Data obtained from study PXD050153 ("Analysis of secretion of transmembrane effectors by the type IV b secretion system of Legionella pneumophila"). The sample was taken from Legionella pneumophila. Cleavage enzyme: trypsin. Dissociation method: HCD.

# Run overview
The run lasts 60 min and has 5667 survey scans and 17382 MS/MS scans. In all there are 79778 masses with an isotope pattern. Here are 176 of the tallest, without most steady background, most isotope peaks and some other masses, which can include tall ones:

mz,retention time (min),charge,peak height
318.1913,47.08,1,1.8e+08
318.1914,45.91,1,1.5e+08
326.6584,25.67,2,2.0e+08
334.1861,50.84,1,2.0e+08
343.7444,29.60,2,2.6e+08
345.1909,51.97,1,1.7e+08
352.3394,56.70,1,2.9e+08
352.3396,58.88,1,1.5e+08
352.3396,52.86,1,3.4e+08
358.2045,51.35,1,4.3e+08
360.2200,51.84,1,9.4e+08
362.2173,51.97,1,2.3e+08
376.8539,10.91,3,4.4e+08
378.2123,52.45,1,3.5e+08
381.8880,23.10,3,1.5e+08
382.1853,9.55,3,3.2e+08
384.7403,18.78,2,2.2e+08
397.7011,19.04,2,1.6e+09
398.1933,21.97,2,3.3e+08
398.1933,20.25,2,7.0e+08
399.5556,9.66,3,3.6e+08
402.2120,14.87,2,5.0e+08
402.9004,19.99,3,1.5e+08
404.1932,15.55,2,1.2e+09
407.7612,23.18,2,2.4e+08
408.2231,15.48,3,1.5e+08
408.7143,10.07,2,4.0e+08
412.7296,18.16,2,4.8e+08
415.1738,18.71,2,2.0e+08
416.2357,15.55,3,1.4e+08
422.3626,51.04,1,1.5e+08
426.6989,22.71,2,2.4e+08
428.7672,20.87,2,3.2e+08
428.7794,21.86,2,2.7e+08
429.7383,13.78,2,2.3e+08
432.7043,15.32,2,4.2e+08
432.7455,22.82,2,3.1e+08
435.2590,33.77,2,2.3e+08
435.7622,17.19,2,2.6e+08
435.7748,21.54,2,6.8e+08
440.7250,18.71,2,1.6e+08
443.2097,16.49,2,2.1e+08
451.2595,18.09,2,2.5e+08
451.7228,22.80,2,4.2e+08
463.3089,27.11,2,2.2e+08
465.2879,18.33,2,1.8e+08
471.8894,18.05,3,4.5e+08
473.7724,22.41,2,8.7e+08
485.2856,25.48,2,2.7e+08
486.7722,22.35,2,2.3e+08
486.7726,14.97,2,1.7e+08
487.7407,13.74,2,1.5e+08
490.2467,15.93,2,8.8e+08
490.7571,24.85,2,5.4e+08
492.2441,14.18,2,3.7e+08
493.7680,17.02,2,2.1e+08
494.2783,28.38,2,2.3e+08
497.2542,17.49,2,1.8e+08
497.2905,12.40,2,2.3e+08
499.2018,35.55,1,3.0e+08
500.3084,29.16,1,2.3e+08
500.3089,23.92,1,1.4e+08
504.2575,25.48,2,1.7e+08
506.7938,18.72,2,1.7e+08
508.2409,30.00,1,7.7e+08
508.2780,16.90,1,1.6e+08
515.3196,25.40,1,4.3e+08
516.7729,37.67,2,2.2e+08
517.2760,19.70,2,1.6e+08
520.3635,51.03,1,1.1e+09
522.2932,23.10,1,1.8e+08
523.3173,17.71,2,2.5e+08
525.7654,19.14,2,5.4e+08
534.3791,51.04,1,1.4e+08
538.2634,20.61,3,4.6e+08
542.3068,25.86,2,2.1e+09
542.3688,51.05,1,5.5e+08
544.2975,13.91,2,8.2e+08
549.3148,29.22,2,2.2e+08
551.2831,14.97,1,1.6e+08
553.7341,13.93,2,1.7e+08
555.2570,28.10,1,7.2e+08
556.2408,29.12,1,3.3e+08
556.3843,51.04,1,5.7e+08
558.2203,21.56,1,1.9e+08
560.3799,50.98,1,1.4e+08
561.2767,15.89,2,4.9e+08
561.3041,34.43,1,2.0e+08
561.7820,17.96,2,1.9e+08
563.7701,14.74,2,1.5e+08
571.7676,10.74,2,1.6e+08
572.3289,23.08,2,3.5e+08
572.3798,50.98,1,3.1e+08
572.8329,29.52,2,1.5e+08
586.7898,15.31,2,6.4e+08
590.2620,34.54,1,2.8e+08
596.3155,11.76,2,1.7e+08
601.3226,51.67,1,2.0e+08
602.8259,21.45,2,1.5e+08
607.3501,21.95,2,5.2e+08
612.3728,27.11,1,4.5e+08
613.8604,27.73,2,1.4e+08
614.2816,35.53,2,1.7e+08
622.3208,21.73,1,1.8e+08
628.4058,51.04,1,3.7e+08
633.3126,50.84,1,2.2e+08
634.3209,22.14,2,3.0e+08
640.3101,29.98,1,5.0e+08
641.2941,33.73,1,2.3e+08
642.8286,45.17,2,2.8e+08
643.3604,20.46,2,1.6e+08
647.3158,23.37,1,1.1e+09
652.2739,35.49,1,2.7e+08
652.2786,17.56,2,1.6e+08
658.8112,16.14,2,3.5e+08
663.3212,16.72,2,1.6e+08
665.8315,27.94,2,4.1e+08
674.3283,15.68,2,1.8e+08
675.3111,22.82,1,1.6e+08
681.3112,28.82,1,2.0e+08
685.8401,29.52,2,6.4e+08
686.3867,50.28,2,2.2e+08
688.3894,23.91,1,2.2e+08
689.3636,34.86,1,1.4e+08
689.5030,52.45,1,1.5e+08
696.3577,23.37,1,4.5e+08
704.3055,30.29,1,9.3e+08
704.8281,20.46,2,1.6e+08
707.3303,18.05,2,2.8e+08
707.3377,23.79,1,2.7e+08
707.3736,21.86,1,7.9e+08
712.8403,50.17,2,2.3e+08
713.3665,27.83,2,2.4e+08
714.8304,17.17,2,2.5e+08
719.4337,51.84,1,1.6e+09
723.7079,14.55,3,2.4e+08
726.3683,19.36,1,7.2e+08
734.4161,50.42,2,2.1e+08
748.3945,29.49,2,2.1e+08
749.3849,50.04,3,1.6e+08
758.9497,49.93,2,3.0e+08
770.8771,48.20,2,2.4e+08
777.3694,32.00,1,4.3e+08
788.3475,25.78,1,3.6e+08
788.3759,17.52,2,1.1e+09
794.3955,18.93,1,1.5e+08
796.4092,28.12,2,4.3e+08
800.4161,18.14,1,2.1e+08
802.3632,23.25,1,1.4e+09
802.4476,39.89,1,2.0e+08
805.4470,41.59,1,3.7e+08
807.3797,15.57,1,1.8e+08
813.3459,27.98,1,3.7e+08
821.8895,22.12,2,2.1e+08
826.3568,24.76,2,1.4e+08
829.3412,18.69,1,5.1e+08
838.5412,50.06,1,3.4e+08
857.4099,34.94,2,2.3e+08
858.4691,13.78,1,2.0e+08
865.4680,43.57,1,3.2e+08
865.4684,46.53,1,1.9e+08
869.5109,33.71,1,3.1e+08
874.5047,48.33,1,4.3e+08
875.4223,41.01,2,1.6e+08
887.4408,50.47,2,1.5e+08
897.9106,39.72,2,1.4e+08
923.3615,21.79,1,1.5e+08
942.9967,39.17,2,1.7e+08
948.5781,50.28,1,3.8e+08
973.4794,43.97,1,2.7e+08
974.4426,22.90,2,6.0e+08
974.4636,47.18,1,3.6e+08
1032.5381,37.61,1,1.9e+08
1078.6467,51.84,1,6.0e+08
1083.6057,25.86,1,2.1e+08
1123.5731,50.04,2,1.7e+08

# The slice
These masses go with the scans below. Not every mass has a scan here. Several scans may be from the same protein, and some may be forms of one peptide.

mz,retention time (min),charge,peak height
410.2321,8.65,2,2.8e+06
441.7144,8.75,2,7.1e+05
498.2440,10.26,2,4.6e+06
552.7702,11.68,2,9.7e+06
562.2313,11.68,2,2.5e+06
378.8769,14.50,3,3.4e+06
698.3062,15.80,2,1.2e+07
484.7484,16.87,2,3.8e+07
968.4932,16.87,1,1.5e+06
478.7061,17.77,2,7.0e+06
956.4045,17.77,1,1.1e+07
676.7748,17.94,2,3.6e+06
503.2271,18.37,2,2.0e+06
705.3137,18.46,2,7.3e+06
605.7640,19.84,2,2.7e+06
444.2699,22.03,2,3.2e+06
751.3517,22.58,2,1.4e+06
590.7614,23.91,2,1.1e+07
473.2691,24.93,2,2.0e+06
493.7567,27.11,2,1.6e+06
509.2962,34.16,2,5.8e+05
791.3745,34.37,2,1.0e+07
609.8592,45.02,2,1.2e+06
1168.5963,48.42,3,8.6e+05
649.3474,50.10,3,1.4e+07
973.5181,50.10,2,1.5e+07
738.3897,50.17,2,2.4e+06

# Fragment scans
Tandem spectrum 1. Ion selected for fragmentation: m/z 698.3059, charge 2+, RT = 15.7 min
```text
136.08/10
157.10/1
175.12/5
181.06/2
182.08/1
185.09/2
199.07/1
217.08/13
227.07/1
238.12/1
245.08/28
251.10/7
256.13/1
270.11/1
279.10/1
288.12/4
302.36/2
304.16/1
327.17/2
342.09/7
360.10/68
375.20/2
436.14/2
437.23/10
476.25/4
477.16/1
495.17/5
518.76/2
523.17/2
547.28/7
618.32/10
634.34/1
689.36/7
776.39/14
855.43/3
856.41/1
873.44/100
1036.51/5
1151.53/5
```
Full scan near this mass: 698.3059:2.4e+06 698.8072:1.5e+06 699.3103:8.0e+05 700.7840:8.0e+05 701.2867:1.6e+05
Candidates:
- DEDYPSAAATAER	0.99
From: Outer membrane protein assembly factor BamD (comL, A0A128QRY2)
What each peak is:
136.08  Y immonium
157.10  internal-PS-28
175.12  y1
185.09  internal-PS
217.08  a2
227.07  b2-18
238.12  internal-PSA-18
245.08  b2
251.10  internal-DY-28
256.13  internal-PSA
279.10  internal-DY
304.16  y2
327.17  internal-PSAA
342.09  b3-18
360.10  b3
375.20  y3
437.23  y9(2+)
476.25  y4
495.17  a4
518.76  y10(2+)
523.17  b4
547.28  y5
618.32  y6
689.36  y7
776.39  y8
855.43  y9-18
856.41  y9-17
873.44  y9
1036.51  y10
1151.53  y11

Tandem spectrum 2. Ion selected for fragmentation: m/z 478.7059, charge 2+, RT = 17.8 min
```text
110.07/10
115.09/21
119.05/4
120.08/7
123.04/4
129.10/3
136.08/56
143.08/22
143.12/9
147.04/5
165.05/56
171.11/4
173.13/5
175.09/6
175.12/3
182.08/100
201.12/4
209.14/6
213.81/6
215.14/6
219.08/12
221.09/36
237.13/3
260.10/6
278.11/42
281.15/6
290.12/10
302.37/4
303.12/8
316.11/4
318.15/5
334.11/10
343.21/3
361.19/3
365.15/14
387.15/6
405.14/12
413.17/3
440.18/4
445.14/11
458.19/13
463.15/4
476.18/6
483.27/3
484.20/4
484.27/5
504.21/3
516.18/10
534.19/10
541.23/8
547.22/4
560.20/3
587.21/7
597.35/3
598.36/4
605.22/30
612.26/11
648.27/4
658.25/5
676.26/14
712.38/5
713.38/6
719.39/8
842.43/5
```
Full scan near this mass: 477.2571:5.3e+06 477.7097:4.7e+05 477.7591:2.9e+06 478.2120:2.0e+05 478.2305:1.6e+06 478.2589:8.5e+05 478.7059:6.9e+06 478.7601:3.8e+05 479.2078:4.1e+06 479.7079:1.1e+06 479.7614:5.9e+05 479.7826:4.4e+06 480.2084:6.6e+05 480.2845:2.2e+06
Candidates:
- AAEDAM[Oxidation]AVY	0.99
From: Outer membrane protein assembly factor BamD (comL, A0A128QRY2)
What each peak is:
115.09  a2
136.08  Y immonium
143.08  b2
182.08  y1
281.15  y2
290.12  internal-AM[Oxidation]A
316.11  internal-AED
318.15  internal-M[Oxidation]AV
334.11  internal-DAM[Oxidation]
387.15  b4
405.14  internal-DAM[Oxidation]A
440.18  b5-18
458.19  b5
463.15  internal-EDAM[Oxidation]
541.23  b6-64
587.21  b6-18
605.22  b6
612.26  b7-64
648.27  a7
658.25  b7-18
676.26  b7

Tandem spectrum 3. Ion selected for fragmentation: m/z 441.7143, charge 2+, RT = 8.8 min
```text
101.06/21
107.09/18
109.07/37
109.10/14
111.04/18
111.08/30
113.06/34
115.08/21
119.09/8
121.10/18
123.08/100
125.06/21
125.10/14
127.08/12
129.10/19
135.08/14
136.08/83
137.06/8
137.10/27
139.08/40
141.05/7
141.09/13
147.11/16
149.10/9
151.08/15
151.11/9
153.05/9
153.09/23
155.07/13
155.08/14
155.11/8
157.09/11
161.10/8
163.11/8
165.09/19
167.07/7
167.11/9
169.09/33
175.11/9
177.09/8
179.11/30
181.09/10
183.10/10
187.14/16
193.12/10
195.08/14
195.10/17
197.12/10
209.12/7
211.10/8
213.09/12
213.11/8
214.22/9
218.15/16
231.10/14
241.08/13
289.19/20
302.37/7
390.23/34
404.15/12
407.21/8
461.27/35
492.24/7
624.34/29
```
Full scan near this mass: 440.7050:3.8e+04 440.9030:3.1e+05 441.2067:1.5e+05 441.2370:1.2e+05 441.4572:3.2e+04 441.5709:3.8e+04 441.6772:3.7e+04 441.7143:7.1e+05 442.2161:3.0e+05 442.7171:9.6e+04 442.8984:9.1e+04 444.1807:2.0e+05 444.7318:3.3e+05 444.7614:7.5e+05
Candidates:
- EEYATAAK	0.95
From: Outer membrane protein assembly factor BamD (comL, A0A128QRY2)
What each peak is:
129.10  y1-18
136.08  Y immonium
147.11  y1
218.15  y2
231.10  a2
241.08  b2-18
289.19  y3
390.23  y4
404.15  b3-18
461.27  y5
624.34  y6

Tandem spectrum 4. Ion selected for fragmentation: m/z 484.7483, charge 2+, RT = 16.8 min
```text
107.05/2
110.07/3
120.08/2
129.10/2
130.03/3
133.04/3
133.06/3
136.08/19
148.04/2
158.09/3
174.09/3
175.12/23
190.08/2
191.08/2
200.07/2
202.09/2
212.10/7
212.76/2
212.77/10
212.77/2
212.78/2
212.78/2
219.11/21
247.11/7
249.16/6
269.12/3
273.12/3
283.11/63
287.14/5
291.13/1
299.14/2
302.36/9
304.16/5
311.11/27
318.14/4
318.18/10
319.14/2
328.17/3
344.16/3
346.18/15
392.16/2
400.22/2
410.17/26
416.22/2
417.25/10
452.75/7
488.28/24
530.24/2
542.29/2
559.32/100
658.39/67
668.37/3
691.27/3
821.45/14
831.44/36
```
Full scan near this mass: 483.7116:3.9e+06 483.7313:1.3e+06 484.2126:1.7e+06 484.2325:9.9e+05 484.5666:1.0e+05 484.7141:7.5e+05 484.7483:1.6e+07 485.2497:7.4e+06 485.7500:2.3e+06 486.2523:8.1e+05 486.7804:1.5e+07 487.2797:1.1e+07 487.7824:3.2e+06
Candidates:
- M[Oxidation]YVAAIER	0.99
From: Outer membrane protein assembly factor BamD (comL, A0A128QRY2)
What each peak is:
136.08  Y immonium
158.09  y1-17
175.12  y1
247.11  b2-64
283.11  a2
287.14  y2-17
304.16  y2
311.11  b2
346.18  b3-64
392.16  b3-18
400.22  y3-17
410.17  b3
417.25  y3
452.75  precursor-64(2+)
488.28  y4
542.29  y5-17
559.32  y5
658.39  y6
821.45  y7

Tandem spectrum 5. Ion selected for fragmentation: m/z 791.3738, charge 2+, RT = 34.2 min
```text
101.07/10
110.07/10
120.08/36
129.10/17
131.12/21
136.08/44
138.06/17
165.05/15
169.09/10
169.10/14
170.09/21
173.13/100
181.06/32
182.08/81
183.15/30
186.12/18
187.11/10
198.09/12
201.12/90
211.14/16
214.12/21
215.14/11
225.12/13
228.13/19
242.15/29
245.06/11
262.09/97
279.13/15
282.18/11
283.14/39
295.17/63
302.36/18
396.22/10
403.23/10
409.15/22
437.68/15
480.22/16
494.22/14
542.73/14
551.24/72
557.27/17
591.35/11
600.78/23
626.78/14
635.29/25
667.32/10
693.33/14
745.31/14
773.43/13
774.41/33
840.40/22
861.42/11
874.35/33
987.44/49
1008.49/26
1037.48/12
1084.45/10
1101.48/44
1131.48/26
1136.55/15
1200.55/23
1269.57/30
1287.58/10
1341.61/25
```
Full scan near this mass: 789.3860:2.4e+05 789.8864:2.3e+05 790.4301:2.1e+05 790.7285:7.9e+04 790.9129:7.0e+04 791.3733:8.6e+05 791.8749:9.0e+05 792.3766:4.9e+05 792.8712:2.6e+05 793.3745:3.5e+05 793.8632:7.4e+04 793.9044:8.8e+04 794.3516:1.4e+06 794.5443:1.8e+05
Candidates:
- NM[Oxidation]FAQHELNVSLY	0.99
From: Outer membrane protein assembly factor BamD (comL, A0A128QRY2)
What each peak is:
101.07  Q immonium
110.07  H immonium
120.08  F immonium
136.08  Y immonium
169.10  internal-VS-18
173.13  internal-SL-28
182.08  y1
186.12  internal-NV-28
187.11  internal-VS
198.09  b2-64
201.12  internal-SL
214.12  internal-NV
228.13  internal-LN
245.06  b2-17
262.09  b2
295.17  y2
409.15  b3
437.68  b7(2+)
494.22  b8(2+)
542.73  b9-17(2+)
551.24  b9(2+)
600.78  b10(2+)
635.29  b11-18(2+)
745.31  b6
874.35  b7
987.44  b8
1037.48  b9-64
1084.45  b9-17
1101.48  b9
1136.55  b10-64
1200.55  b10
1269.57  b11-18
1287.58  b11

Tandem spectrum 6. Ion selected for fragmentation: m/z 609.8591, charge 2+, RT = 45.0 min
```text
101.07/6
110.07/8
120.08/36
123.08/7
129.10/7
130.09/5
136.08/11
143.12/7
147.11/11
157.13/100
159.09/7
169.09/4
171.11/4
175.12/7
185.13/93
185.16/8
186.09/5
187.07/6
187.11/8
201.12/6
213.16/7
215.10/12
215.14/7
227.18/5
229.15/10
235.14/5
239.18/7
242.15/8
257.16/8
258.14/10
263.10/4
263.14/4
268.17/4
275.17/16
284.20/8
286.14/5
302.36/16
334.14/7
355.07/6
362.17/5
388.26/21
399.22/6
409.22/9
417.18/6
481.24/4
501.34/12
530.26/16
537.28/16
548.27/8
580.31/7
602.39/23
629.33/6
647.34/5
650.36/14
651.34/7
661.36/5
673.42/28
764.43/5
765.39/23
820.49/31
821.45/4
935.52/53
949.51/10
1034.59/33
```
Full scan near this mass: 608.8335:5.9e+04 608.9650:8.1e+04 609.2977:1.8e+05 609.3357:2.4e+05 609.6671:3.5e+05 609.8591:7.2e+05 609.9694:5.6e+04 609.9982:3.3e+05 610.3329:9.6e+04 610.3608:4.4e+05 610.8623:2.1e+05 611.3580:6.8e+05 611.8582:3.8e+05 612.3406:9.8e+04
Candidates:
- ALVDFATLIQK	0.99
From: Outer membrane protein assembly factor BamD (comL, A0A128QRY2)
What each peak is:
101.07  Q immonium
120.08  F immonium
129.10  y1-18
130.09  y1-17
147.11  y1
157.13  a2
185.13  b2
185.16  internal-LV-28
187.11  internal-VD-28
213.16  internal-LV
215.10  internal-VD
215.14  internal-TL
227.18  internal-LI
242.15  internal-IQ
257.16  y2-18
258.14  y2-17
263.10  internal-DF
275.17  y2
284.20  b3
334.14  internal-DFA
362.17  internal-VDF
388.26  y3
399.22  b4
501.34  y4
602.39  y5
673.42  y6
820.49  y7
935.52  y8
1034.59  y9

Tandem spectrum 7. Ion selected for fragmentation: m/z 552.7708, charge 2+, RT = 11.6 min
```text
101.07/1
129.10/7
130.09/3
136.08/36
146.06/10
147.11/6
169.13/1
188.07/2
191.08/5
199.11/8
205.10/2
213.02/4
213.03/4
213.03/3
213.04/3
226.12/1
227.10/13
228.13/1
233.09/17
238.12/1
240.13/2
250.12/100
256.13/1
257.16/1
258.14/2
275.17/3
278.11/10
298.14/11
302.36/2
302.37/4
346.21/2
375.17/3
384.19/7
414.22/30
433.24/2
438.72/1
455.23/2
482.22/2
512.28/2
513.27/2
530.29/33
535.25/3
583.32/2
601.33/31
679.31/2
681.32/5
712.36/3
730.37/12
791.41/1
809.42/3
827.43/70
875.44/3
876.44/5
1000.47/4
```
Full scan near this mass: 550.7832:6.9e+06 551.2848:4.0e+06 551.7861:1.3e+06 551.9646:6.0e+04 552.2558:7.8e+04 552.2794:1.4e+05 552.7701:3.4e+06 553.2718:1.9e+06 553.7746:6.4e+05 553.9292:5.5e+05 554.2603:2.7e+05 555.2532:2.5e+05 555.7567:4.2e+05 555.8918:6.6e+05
Candidates:
- NYPQ[Deamidated]APSAQK	0.99
From: Outer membrane protein assembly factor BamD (comL, A0A128QRY2)
What each peak is:
101.07  Q immonium
129.10  y1-18
130.09  y1-17
136.08  Y immonium
147.11  y1
199.11  internal-PQ[Deamidated]-28
227.10  internal-PQ[Deamidated]
238.12  internal-APS-18
250.12  a2
256.13  internal-APS
257.16  y2-18
258.14  y2-17
275.17  y2
278.11  b2
298.14  internal-PQ[Deamidated]A
346.21  y3
375.17  b3
384.19  internal-PSAQ
414.22  y8(2+)
433.24  y4
482.22  internal-PQ[Deamidated]APS
512.28  y5-18
513.27  y5-17
530.29  y5
583.32  y6-18
601.33  y6
712.36  y7-18
730.37  y7
809.42  y8-18
827.43  y8

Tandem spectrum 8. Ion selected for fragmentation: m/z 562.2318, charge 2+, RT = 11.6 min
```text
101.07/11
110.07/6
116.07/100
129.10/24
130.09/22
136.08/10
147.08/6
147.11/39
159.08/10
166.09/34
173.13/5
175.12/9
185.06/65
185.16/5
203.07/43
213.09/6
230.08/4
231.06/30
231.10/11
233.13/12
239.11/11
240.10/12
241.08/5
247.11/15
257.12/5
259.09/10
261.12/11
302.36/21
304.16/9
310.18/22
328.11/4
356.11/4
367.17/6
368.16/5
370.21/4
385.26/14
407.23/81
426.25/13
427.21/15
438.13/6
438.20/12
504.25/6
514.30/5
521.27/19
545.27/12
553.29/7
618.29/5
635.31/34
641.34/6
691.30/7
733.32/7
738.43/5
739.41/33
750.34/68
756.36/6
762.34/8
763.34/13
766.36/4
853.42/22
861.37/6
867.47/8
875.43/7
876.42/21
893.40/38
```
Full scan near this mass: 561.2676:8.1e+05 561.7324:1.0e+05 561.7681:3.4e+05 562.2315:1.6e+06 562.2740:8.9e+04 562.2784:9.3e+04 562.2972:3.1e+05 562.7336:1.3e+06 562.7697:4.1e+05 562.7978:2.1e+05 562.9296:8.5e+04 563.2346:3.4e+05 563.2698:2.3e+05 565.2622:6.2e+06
Candidates:
- DDE[Methyl]DNNPYK	0.90
From: Outer membrane protein assembly factor BamD (comL, A0A128QRY2)
What each peak is:
129.10  y1-18
130.09  y1-17
136.08  Y immonium
147.11  y1
203.07  a2
231.06  b2
231.10  internal-DE[Methyl]-28
233.13  internal-PY-28
241.08  internal-DE[Methyl]-18
259.09  internal-DE[Methyl]
261.12  internal-PY
310.18  y2
356.11  b3-18
407.23  y3
438.20  y7-18(2+)
504.25  y4-17
521.27  y4
618.29  y5-17
635.31  y5
733.32  y6-17
750.34  y6
893.40  y7

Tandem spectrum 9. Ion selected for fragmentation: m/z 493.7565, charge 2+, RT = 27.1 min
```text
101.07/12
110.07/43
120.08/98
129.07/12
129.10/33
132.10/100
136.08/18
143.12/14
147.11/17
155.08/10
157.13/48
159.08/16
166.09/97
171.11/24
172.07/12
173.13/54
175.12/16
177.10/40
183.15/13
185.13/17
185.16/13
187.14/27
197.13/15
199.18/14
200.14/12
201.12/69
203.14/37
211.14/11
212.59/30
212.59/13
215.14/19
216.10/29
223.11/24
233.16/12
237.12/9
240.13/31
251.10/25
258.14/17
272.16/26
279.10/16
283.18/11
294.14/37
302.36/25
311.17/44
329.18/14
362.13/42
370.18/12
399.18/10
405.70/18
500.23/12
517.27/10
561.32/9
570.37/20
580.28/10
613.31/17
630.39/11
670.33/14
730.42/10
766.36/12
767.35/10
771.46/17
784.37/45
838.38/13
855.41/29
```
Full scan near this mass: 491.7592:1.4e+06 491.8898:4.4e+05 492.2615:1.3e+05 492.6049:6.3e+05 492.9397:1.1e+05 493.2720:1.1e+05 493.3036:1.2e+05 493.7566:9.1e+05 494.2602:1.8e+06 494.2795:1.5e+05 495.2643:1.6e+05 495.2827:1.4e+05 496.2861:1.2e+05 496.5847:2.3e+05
Candidates:
- GFGHTLGNAL	0.99
From: DNA-directed RNA polymerase subunit alpha (rpoA, Q5ZYL8)
What each peak is:
110.07  H immonium
120.08  F immonium
132.10  y1
177.10  a2
185.13  y2-18
203.14  y2
272.16  internal-TLG
399.18  b4
500.23  b5
613.31  b6
670.33  b7
766.36  b8-18
767.35  b8-17
784.37  b8
838.38  b9-17
855.41  b9

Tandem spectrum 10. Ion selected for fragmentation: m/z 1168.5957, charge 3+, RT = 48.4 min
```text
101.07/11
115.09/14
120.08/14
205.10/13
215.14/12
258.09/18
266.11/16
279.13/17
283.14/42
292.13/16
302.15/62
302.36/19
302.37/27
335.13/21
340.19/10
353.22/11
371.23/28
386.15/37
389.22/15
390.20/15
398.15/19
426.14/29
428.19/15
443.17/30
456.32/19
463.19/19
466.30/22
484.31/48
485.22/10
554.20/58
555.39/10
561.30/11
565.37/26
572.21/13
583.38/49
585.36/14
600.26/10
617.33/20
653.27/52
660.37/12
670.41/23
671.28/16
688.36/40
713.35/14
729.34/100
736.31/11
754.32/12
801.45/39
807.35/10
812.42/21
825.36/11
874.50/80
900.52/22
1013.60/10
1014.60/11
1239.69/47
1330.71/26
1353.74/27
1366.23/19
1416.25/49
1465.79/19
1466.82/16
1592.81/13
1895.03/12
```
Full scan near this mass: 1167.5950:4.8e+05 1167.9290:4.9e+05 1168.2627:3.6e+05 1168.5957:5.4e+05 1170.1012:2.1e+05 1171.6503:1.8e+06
Candidates:
- EGPC[Carbamidomethyl]QVTAGDIQLTHGQ[Deamidated]EIINPELVIANLNEK with an M+2 precursor	0.65
- EGPC[Carbamidomethyl]QVTAGDIQ[Deamidated]LTHGQEIINPELVIANLNEK with an M+2 precursor	0.20
From: DNA-directed RNA polymerase subunit alpha (rpoA, Q5ZYL8)
What each peak is for the leading candidate:
101.07  Q immonium
266.11  b3-18
340.19  internal-PEL
386.15  internal-PC[Carbamidomethyl]Q
390.20  y3
426.14  b4-18
443.17  internal-GPC[Carbamidomethyl]Q
485.22  internal-PC[Carbamidomethyl]QV
554.20  b5-18
572.21  b5
617.33  y5
653.27  b6-18
671.28  b6
688.36  y6
754.32  b7-18
801.45  y7
825.36  b8-18
900.52  y8
1013.60  y9
1014.60  y9 isotope
1239.69  y11
1353.74  y12
1416.25  y26(2+)
1465.79  y27(2+)
1466.82  y13

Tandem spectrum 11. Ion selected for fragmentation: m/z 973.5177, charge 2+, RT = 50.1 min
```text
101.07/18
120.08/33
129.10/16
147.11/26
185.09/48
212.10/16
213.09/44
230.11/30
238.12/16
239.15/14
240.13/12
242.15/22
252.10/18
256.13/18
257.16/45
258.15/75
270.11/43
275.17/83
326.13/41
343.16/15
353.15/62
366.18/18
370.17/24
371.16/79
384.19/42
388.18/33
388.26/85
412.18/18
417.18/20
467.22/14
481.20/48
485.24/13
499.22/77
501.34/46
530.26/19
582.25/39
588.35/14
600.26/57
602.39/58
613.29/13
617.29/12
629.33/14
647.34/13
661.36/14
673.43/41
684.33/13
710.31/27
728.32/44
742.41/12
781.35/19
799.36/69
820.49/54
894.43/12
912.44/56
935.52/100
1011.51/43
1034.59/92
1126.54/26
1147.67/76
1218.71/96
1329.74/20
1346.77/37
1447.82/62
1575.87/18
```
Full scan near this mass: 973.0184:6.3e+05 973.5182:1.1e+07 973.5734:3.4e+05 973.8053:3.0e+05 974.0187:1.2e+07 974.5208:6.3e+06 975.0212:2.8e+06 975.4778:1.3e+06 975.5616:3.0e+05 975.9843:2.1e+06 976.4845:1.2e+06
Compared with scan 6, this peptide measures about 727.32 Da heavier. The peaks in common include that scan's y2, y3, y4, y5, y6, y7, y8 and y9. Shifted by that mass: that scan's b2 to 912.44 (b9 here), b3 to 1011.51 (b10 here), b4 to 1126.54 (b11 here).
Candidates:
- DPGTQTQALVDFATLIQK	0.98
From: Outer membrane protein assembly factor BamD (comL, A0A128QRY2)
What each peak is:
101.07  Q immonium
120.08  F immonium
129.10  y1-18
147.11  y1
185.09  a2
212.10  internal-TQ-18
213.09  b2
230.11  internal-TQ
238.12  internal-PGT-18
242.15  internal-IQ
252.10  b3-18
256.13  internal-PGT
257.16  y2-18
258.15  y2-17
270.11  b3
275.17  y2
343.16  a4
353.15  b4-18
371.16  b4
384.19  internal-PGTQ
388.18  internal-GTQT
388.26  y3
481.20  b5-18
485.24  internal-PGTQT
499.22  b5
501.34  y4
582.25  b6-18
600.26  b6
602.39  y5
613.29  internal-PGTQTQ
673.43  y6
710.31  b7-18
728.32  b7
781.35  b8-18
799.36  b8
820.49  y7
894.43  b9-18
912.44  b9
935.52  y8
1011.51  b10
1034.59  y9
1126.54  b11
1147.67  y10
1218.71  y11
1329.74  y12-17
1346.77  y12
1447.82  y13
1575.87  y14

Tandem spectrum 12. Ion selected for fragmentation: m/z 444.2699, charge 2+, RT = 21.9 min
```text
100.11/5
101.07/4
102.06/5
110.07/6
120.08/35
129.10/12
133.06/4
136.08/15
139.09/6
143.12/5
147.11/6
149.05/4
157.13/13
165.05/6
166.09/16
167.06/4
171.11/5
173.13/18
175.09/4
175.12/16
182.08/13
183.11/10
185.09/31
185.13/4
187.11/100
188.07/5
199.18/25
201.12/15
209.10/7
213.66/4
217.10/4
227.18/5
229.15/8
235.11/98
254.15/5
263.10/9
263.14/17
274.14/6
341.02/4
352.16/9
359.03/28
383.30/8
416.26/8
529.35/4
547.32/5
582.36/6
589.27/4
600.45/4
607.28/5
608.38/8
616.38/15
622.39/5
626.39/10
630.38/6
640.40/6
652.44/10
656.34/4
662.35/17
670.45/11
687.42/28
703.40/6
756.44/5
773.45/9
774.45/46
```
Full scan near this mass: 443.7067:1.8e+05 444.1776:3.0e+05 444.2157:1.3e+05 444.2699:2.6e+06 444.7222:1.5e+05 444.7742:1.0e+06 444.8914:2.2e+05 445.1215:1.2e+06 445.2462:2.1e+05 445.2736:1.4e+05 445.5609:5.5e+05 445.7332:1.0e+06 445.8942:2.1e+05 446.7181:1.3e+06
Candidates:
- ISASILQR	0.99
From: DNA-directed RNA polymerase subunit alpha (rpoA, Q5ZYL8)
What each peak is:
101.07  Q immonium
173.13  a2
175.12  y1
183.11  b2-18
201.12  b2
254.15  b3-18
416.26  y3
529.35  y4
616.38  y5
687.42  y6
756.44  y7-18
774.45  y7

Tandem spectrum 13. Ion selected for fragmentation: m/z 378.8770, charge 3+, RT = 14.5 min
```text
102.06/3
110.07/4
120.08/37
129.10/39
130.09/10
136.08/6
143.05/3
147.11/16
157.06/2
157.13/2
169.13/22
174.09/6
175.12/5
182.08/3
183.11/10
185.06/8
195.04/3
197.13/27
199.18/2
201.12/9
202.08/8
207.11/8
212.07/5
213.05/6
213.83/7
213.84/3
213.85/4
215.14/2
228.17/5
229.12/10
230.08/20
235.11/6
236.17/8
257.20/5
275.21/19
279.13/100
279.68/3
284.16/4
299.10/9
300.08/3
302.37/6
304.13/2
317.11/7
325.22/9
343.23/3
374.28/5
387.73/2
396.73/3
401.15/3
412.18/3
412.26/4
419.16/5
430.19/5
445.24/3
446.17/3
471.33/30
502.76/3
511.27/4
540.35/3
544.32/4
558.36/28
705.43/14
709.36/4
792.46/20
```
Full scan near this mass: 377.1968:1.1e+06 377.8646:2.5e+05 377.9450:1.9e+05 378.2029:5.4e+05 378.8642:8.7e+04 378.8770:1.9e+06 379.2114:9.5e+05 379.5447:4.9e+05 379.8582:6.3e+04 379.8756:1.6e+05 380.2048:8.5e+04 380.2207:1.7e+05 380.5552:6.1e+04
Candidates:
- IDNSFSPVKK	0.99
From: DNA-directed RNA polymerase subunit alpha (rpoA, Q5ZYL8)
What each peak is:
120.08  F immonium
129.10  y1-18
130.09  y1-17
147.11  y1
201.12  a2
229.12  b2
236.17  y4(2+)
257.20  y2-18
275.21  y2
279.68  y5(2+)
284.16  internal-SPV
299.10  internal-DNS-18
317.11  internal-DNS
325.22  internal-PVK
374.28  y3
387.73  y7-18(2+)
396.73  y7(2+)
412.18  b4-18
412.26  internal-SPVK
430.19  b4
445.24  y8-17(2+)
471.33  y4
502.76  y9-17(2+)
511.27  y9(2+)
540.35  y5-18
558.36  y5
705.43  y6
792.46  y7

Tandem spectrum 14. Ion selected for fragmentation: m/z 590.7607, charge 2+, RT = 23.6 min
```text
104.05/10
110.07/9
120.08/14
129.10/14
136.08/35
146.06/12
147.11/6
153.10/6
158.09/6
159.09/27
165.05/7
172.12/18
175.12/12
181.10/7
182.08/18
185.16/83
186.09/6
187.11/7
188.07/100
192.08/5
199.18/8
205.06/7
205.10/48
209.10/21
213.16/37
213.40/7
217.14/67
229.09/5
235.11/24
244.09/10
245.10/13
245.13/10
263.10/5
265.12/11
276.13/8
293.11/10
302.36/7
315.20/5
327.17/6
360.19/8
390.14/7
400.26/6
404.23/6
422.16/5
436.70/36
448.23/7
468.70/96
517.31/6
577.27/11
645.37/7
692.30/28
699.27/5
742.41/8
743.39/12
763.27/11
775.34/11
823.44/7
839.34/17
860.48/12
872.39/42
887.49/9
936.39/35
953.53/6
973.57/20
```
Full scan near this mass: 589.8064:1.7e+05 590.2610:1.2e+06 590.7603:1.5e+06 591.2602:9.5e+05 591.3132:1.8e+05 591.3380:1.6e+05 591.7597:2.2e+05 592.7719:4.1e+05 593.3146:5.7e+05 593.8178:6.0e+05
Candidates:
- MLPM[Oxidation]DESWR	0.99
From: Outer membrane protein assembly factor BamD (comL, A0A128QRY2)
What each peak is:
104.05  M immonium
158.09  y1-17
159.09  W immonium
175.12  y1
217.14  a2
245.13  b2
436.70  y7-64(2+)
448.23  y3
468.70  y7(2+)
577.27  y4
692.30  y5
775.34  y6-64
839.34  y6
872.39  y7-64
936.39  y7

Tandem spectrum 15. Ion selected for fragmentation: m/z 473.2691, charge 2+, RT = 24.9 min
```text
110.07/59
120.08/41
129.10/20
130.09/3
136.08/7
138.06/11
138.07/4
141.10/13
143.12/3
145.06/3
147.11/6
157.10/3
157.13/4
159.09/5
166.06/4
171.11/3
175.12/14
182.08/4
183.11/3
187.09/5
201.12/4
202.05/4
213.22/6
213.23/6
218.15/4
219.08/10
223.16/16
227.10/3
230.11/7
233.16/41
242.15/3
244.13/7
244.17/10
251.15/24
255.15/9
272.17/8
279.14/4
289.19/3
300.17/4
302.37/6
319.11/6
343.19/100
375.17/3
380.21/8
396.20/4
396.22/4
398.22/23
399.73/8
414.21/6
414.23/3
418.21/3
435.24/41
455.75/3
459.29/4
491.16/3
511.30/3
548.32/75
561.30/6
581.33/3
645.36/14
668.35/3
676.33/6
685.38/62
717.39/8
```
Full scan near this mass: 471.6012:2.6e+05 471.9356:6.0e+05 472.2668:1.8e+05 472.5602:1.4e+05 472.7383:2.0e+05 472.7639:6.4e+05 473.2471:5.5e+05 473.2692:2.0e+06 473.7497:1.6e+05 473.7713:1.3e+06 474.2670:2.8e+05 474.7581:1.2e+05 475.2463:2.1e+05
Candidates:
- FIHLYPR	0.99
From: Outer membrane protein assembly factor BamD (comL, A0A128QRY2)
What each peak is:
110.07  H immonium
120.08  F immonium
136.08  Y immonium
175.12  y1
223.16  internal-IH-28
233.16  a2
251.15  internal-IH
255.15  y2-17
272.17  y2
343.19  y5(2+)
380.21  b3-18
398.22  b3
399.73  y6(2+)
414.21  internal-HLY
418.21  y3-17
435.24  y3
511.30  b4
548.32  y4
668.35  y5-17
685.38  y5

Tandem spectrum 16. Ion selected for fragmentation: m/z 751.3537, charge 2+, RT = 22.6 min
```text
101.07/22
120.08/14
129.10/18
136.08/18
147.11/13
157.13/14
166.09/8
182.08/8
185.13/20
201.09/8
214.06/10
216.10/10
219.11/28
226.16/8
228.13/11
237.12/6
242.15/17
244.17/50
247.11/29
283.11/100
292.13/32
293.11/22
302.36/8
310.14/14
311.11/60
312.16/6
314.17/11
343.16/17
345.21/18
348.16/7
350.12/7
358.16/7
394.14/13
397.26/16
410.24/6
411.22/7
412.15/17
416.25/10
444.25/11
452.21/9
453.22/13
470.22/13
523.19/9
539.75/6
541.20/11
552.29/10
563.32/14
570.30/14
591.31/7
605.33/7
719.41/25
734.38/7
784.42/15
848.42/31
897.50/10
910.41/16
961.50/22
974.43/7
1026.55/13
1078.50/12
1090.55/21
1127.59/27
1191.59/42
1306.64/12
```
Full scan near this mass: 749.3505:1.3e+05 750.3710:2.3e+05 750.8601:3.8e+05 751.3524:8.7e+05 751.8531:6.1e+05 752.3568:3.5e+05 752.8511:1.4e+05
Candidates:
- M[Oxidation]YTEINEM[Oxidation]LTPK	0.99
From: DNA-directed RNA polymerase subunit alpha (rpoA, Q5ZYL8)
What each peak is:
129.10  y1-18
136.08  Y immonium
147.11  y1
226.16  y2-18
228.13  internal-IN
244.17  y2
247.11  b2-64
283.11  a2
311.11  b2
345.21  y3
348.16  b3-64
394.14  b3-18
412.15  b3
523.19  b4-18
541.20  b4
605.33  y5
734.38  y6
784.42  y7-64
848.42  y7
897.50  y8-64
961.50  y8
1026.55  y9-64
1090.55  y9
1127.59  y10-64
1191.59  y10

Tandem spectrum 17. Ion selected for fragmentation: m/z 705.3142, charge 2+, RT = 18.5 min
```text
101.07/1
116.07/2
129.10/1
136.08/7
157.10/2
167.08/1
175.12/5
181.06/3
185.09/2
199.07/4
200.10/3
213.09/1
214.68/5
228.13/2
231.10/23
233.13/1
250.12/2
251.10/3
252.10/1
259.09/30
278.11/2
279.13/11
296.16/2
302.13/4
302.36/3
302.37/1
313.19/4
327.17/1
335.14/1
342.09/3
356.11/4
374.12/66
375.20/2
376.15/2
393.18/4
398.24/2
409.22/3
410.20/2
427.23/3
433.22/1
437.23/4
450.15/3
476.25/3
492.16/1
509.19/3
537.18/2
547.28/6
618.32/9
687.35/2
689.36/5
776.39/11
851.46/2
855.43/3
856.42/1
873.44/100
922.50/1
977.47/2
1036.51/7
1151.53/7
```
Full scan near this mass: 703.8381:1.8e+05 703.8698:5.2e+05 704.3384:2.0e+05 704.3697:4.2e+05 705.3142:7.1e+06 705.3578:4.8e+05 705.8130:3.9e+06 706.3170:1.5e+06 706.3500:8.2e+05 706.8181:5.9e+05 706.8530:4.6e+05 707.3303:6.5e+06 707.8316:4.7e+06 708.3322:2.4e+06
Candidates: no reliable match

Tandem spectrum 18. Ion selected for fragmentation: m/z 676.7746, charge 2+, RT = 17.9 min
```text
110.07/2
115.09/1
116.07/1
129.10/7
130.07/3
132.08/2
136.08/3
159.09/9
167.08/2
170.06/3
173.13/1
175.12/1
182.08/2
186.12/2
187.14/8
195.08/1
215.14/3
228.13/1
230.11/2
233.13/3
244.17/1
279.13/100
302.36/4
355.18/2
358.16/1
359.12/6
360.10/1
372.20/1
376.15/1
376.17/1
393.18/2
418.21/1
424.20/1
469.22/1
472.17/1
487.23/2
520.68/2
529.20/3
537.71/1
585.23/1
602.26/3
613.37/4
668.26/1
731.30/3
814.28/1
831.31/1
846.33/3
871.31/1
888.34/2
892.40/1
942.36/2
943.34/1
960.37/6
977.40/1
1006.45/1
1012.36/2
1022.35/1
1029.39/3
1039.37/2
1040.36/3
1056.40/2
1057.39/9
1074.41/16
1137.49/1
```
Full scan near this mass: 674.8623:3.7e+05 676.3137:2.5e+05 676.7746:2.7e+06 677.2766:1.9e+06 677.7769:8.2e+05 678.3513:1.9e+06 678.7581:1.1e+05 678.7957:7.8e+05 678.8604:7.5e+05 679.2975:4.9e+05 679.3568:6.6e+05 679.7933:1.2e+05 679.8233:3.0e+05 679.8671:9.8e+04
Candidates:
- WGKDDEDNNPY	0.99
From: Outer membrane protein assembly factor BamD (comL, A0A128QRY2)
What each peak is:
136.08  Y immonium
159.09  W immonium
182.08  y1
186.12  internal-GK
279.13  y2
355.18  b3-17
360.10  internal-DDE
372.20  b3
376.15  y3-17
393.18  y3
469.22  b4-18
472.17  b8-17(2+)
487.23  b4
529.20  b9-17(2+)
537.71  b9(2+)
585.23  b5-17
602.26  b5
668.26  precursor-17(2+)
731.30  b6
846.33  b7
942.36  b8-18
943.34  b8-17
960.37  b8
1056.40  b9-18
1057.39  b9-17
1074.41  b9

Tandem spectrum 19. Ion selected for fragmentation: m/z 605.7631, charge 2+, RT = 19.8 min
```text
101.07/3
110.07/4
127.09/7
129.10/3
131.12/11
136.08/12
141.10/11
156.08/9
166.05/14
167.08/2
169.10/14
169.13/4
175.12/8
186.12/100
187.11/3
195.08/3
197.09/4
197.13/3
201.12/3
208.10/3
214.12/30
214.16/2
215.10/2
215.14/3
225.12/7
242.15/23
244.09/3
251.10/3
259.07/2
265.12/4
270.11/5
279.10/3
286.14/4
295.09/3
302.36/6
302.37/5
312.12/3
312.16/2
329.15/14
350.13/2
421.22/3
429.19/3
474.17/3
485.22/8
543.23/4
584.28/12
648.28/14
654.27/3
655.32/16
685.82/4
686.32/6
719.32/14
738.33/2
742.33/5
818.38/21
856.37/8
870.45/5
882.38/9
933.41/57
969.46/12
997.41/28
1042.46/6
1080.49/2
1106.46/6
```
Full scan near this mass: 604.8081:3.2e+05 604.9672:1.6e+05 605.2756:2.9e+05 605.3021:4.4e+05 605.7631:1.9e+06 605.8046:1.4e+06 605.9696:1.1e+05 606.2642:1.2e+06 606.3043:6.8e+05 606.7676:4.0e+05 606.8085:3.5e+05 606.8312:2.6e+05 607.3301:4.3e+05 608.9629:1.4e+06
Candidates:
- NVDYAYYM[Oxidation]R	0.99
From: Outer membrane protein assembly factor BamD (comL, A0A128QRY2)
What each peak is:
136.08  Y immonium
175.12  y1
186.12  a2
187.11  internal-VD-28
197.09  b2-17
214.12  b2
215.10  internal-VD
251.10  internal-DY-28
279.10  internal-DY
312.12  b3-17
329.15  b3
350.13  internal-DYA
421.22  y3-64
474.17  internal-YYM[Oxidation]
485.22  y3
584.28  y4-64
648.28  y4
655.32  y5-64
719.32  y5
818.38  y6-64
882.38  y6
933.41  y7-64
997.41  y7

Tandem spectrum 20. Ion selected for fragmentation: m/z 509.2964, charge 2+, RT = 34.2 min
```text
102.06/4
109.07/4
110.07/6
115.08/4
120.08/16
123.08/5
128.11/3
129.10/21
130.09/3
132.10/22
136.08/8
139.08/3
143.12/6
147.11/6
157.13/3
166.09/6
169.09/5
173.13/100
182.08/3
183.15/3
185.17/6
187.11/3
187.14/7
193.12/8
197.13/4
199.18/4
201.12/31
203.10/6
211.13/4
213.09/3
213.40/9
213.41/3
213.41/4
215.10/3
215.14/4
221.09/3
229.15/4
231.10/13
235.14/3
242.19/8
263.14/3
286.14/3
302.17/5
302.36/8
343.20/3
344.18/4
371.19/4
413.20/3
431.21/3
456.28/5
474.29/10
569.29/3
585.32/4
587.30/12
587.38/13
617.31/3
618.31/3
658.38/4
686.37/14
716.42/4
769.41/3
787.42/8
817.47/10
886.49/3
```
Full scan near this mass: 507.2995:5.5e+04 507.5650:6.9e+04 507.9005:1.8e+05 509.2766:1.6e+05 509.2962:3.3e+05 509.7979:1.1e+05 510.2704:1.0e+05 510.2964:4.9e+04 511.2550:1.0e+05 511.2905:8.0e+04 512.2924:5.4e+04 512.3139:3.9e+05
Candidates:
- SLTEIKDVL	0.99
From: DNA-directed RNA polymerase subunit alpha (rpoA, Q5ZYL8)
What each peak is:
102.06  E immonium
132.10  y1
173.13  a2
187.11  internal-DV-28
187.14  internal-LT-28
197.13  internal-LT-18
201.12  b2
203.10  internal-TE-28
213.09  internal-TE-18
215.10  internal-DV
215.14  internal-LT
231.10  internal-TE
242.19  internal-IK
302.17  b3
343.20  internal-KDV
344.18  internal-LTE
413.20  b4-18
431.21  b4
456.28  y4-18
474.29  y4
587.38  y5
716.42  y6
769.41  b7-18
787.42  b7
817.47  y7
886.49  b8

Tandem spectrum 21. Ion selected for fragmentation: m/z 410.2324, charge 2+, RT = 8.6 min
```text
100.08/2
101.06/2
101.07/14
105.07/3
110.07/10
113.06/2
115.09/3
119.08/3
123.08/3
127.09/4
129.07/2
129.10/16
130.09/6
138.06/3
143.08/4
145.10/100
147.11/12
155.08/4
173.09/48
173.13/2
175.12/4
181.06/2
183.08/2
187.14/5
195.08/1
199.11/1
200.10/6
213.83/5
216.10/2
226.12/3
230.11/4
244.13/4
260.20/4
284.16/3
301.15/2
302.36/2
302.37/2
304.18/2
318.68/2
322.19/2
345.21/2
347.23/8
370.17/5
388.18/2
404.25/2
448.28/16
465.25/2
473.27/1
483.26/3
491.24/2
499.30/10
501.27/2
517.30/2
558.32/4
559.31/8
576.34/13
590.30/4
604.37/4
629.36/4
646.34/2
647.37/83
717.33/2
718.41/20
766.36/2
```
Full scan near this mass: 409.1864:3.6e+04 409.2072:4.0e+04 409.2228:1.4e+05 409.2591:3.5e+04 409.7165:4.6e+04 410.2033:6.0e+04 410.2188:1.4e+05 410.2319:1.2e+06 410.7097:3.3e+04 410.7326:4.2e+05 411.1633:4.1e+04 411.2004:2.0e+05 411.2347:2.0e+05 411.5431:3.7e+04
Candidates:
- TAAQTSLK	0.99
From: Outer membrane protein assembly factor BamD (comL, A0A128QRY2)
What each peak is:
101.07  Q immonium
115.09  internal-AA-28
129.10  y1-18
130.09  y1-17
143.08  internal-AA
145.10  a2
147.11  y1
155.08  b2-18
173.09  b2
200.10  internal-AQ
226.12  b3-18
230.11  internal-QT
244.13  b3
260.20  y2
301.15  internal-AQT
347.23  y3
388.18  internal-AQTS
448.28  y4
558.32  y5-18
559.31  y5-17
576.34  y5
629.36  y6-18
647.37  y6
718.41  y7

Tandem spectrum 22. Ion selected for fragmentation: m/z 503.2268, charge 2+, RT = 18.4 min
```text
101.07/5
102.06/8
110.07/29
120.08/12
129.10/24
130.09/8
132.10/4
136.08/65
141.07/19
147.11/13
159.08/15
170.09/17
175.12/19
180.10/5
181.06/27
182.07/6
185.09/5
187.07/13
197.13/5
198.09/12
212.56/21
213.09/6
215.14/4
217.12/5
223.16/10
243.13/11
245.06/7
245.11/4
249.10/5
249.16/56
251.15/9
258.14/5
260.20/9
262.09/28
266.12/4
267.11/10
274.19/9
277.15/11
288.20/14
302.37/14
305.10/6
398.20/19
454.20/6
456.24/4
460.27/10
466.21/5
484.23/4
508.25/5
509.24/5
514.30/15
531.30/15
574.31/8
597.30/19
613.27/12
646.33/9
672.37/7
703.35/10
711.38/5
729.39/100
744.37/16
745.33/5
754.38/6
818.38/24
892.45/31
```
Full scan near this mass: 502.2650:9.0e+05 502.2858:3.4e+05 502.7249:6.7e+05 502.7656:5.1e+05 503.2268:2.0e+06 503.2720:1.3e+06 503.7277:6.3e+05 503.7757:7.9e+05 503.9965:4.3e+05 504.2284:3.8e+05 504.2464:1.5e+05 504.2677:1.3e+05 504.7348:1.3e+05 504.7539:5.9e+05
Candidates:
- NM[Oxidation]FAQHEL	0.99
From: Outer membrane protein assembly factor BamD (comL, A0A128QRY2)
What each peak is:
101.07  Q immonium
102.06  E immonium
110.07  H immonium
120.08  F immonium
132.10  y1
198.09  b2-64
243.13  y2-18
245.06  b2-17
262.09  b2
398.20  y3
508.25  y4-18
509.24  y4-17
597.30  y5
744.37  y6

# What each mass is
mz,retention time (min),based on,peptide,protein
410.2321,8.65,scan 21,TAAQTSLK,comL
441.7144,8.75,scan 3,EEYATAAK,comL
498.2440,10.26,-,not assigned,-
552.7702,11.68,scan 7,NYPQ[Deamidated]APSAQK,comL
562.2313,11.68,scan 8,DDE[Methyl]DNNPYK,comL
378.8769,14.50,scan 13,IDNSFSPVKK,rpoA
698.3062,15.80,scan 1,DEDYPSAAATAER,comL
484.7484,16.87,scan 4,M[Oxidation]YVAAIER,comL
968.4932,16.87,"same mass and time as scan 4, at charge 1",M[Oxidation]YVAAIER,comL
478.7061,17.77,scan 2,AAEDAM[Oxidation]AVY,comL
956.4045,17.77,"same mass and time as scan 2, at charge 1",AAEDAM[Oxidation]AVY,comL
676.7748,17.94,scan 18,WGKDDEDNNPY,comL
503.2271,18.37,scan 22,NM[Oxidation]FAQHEL,comL
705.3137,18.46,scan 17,not assigned,-
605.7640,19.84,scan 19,NVDYAYYM[Oxidation]R,comL
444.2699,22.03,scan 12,ISASILQR,rpoA
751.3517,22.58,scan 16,M[Oxidation]YTEINEM[Oxidation]LTPK,rpoA
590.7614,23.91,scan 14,MLPM[Oxidation]DESWR,comL
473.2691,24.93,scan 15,FIHLYPR,comL
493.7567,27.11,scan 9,GFGHTLGNAL,rpoA
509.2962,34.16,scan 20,SLTEIKDVL,rpoA
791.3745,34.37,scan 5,NM[Oxidation]FAQHELNVSLY,comL
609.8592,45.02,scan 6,ALVDFATLIQK,comL
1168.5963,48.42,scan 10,EGPC[Carbamidomethyl]QVTAGDIQLTHGQ[Deamidated]EIINPELVIANLNEK with an M+2 precursor (uncertain),rpoA
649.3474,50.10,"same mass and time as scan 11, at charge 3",DPGTQTQALVDFATLIQK,comL
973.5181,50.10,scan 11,DPGTQTQALVDFATLIQK,comL
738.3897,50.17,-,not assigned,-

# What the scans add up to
- Scans 1, 2, 3, 4, 5, 6, 7, 8, 11, 14, 15, 18, 19, 21 and 22: 15 peptides of Outer membrane protein assembly factor BamD (comL, A0A128QRY2). These scans cover residues 22-33, 42-49, 51-58, 87-106, 109-117, 132-158, 177-189, 195-202, 209-218 and 235-243 of its 257 residues.
- Scans 9, 10, 12, 13, 16 and 20: 6 peptides of DNA-directed RNA polymerase subunit alpha (rpoA, Q5ZYL8). These scans cover residues 1-12, 34-43, 105-136, 175-184, 221-228 and 301-309 of its 330 residues.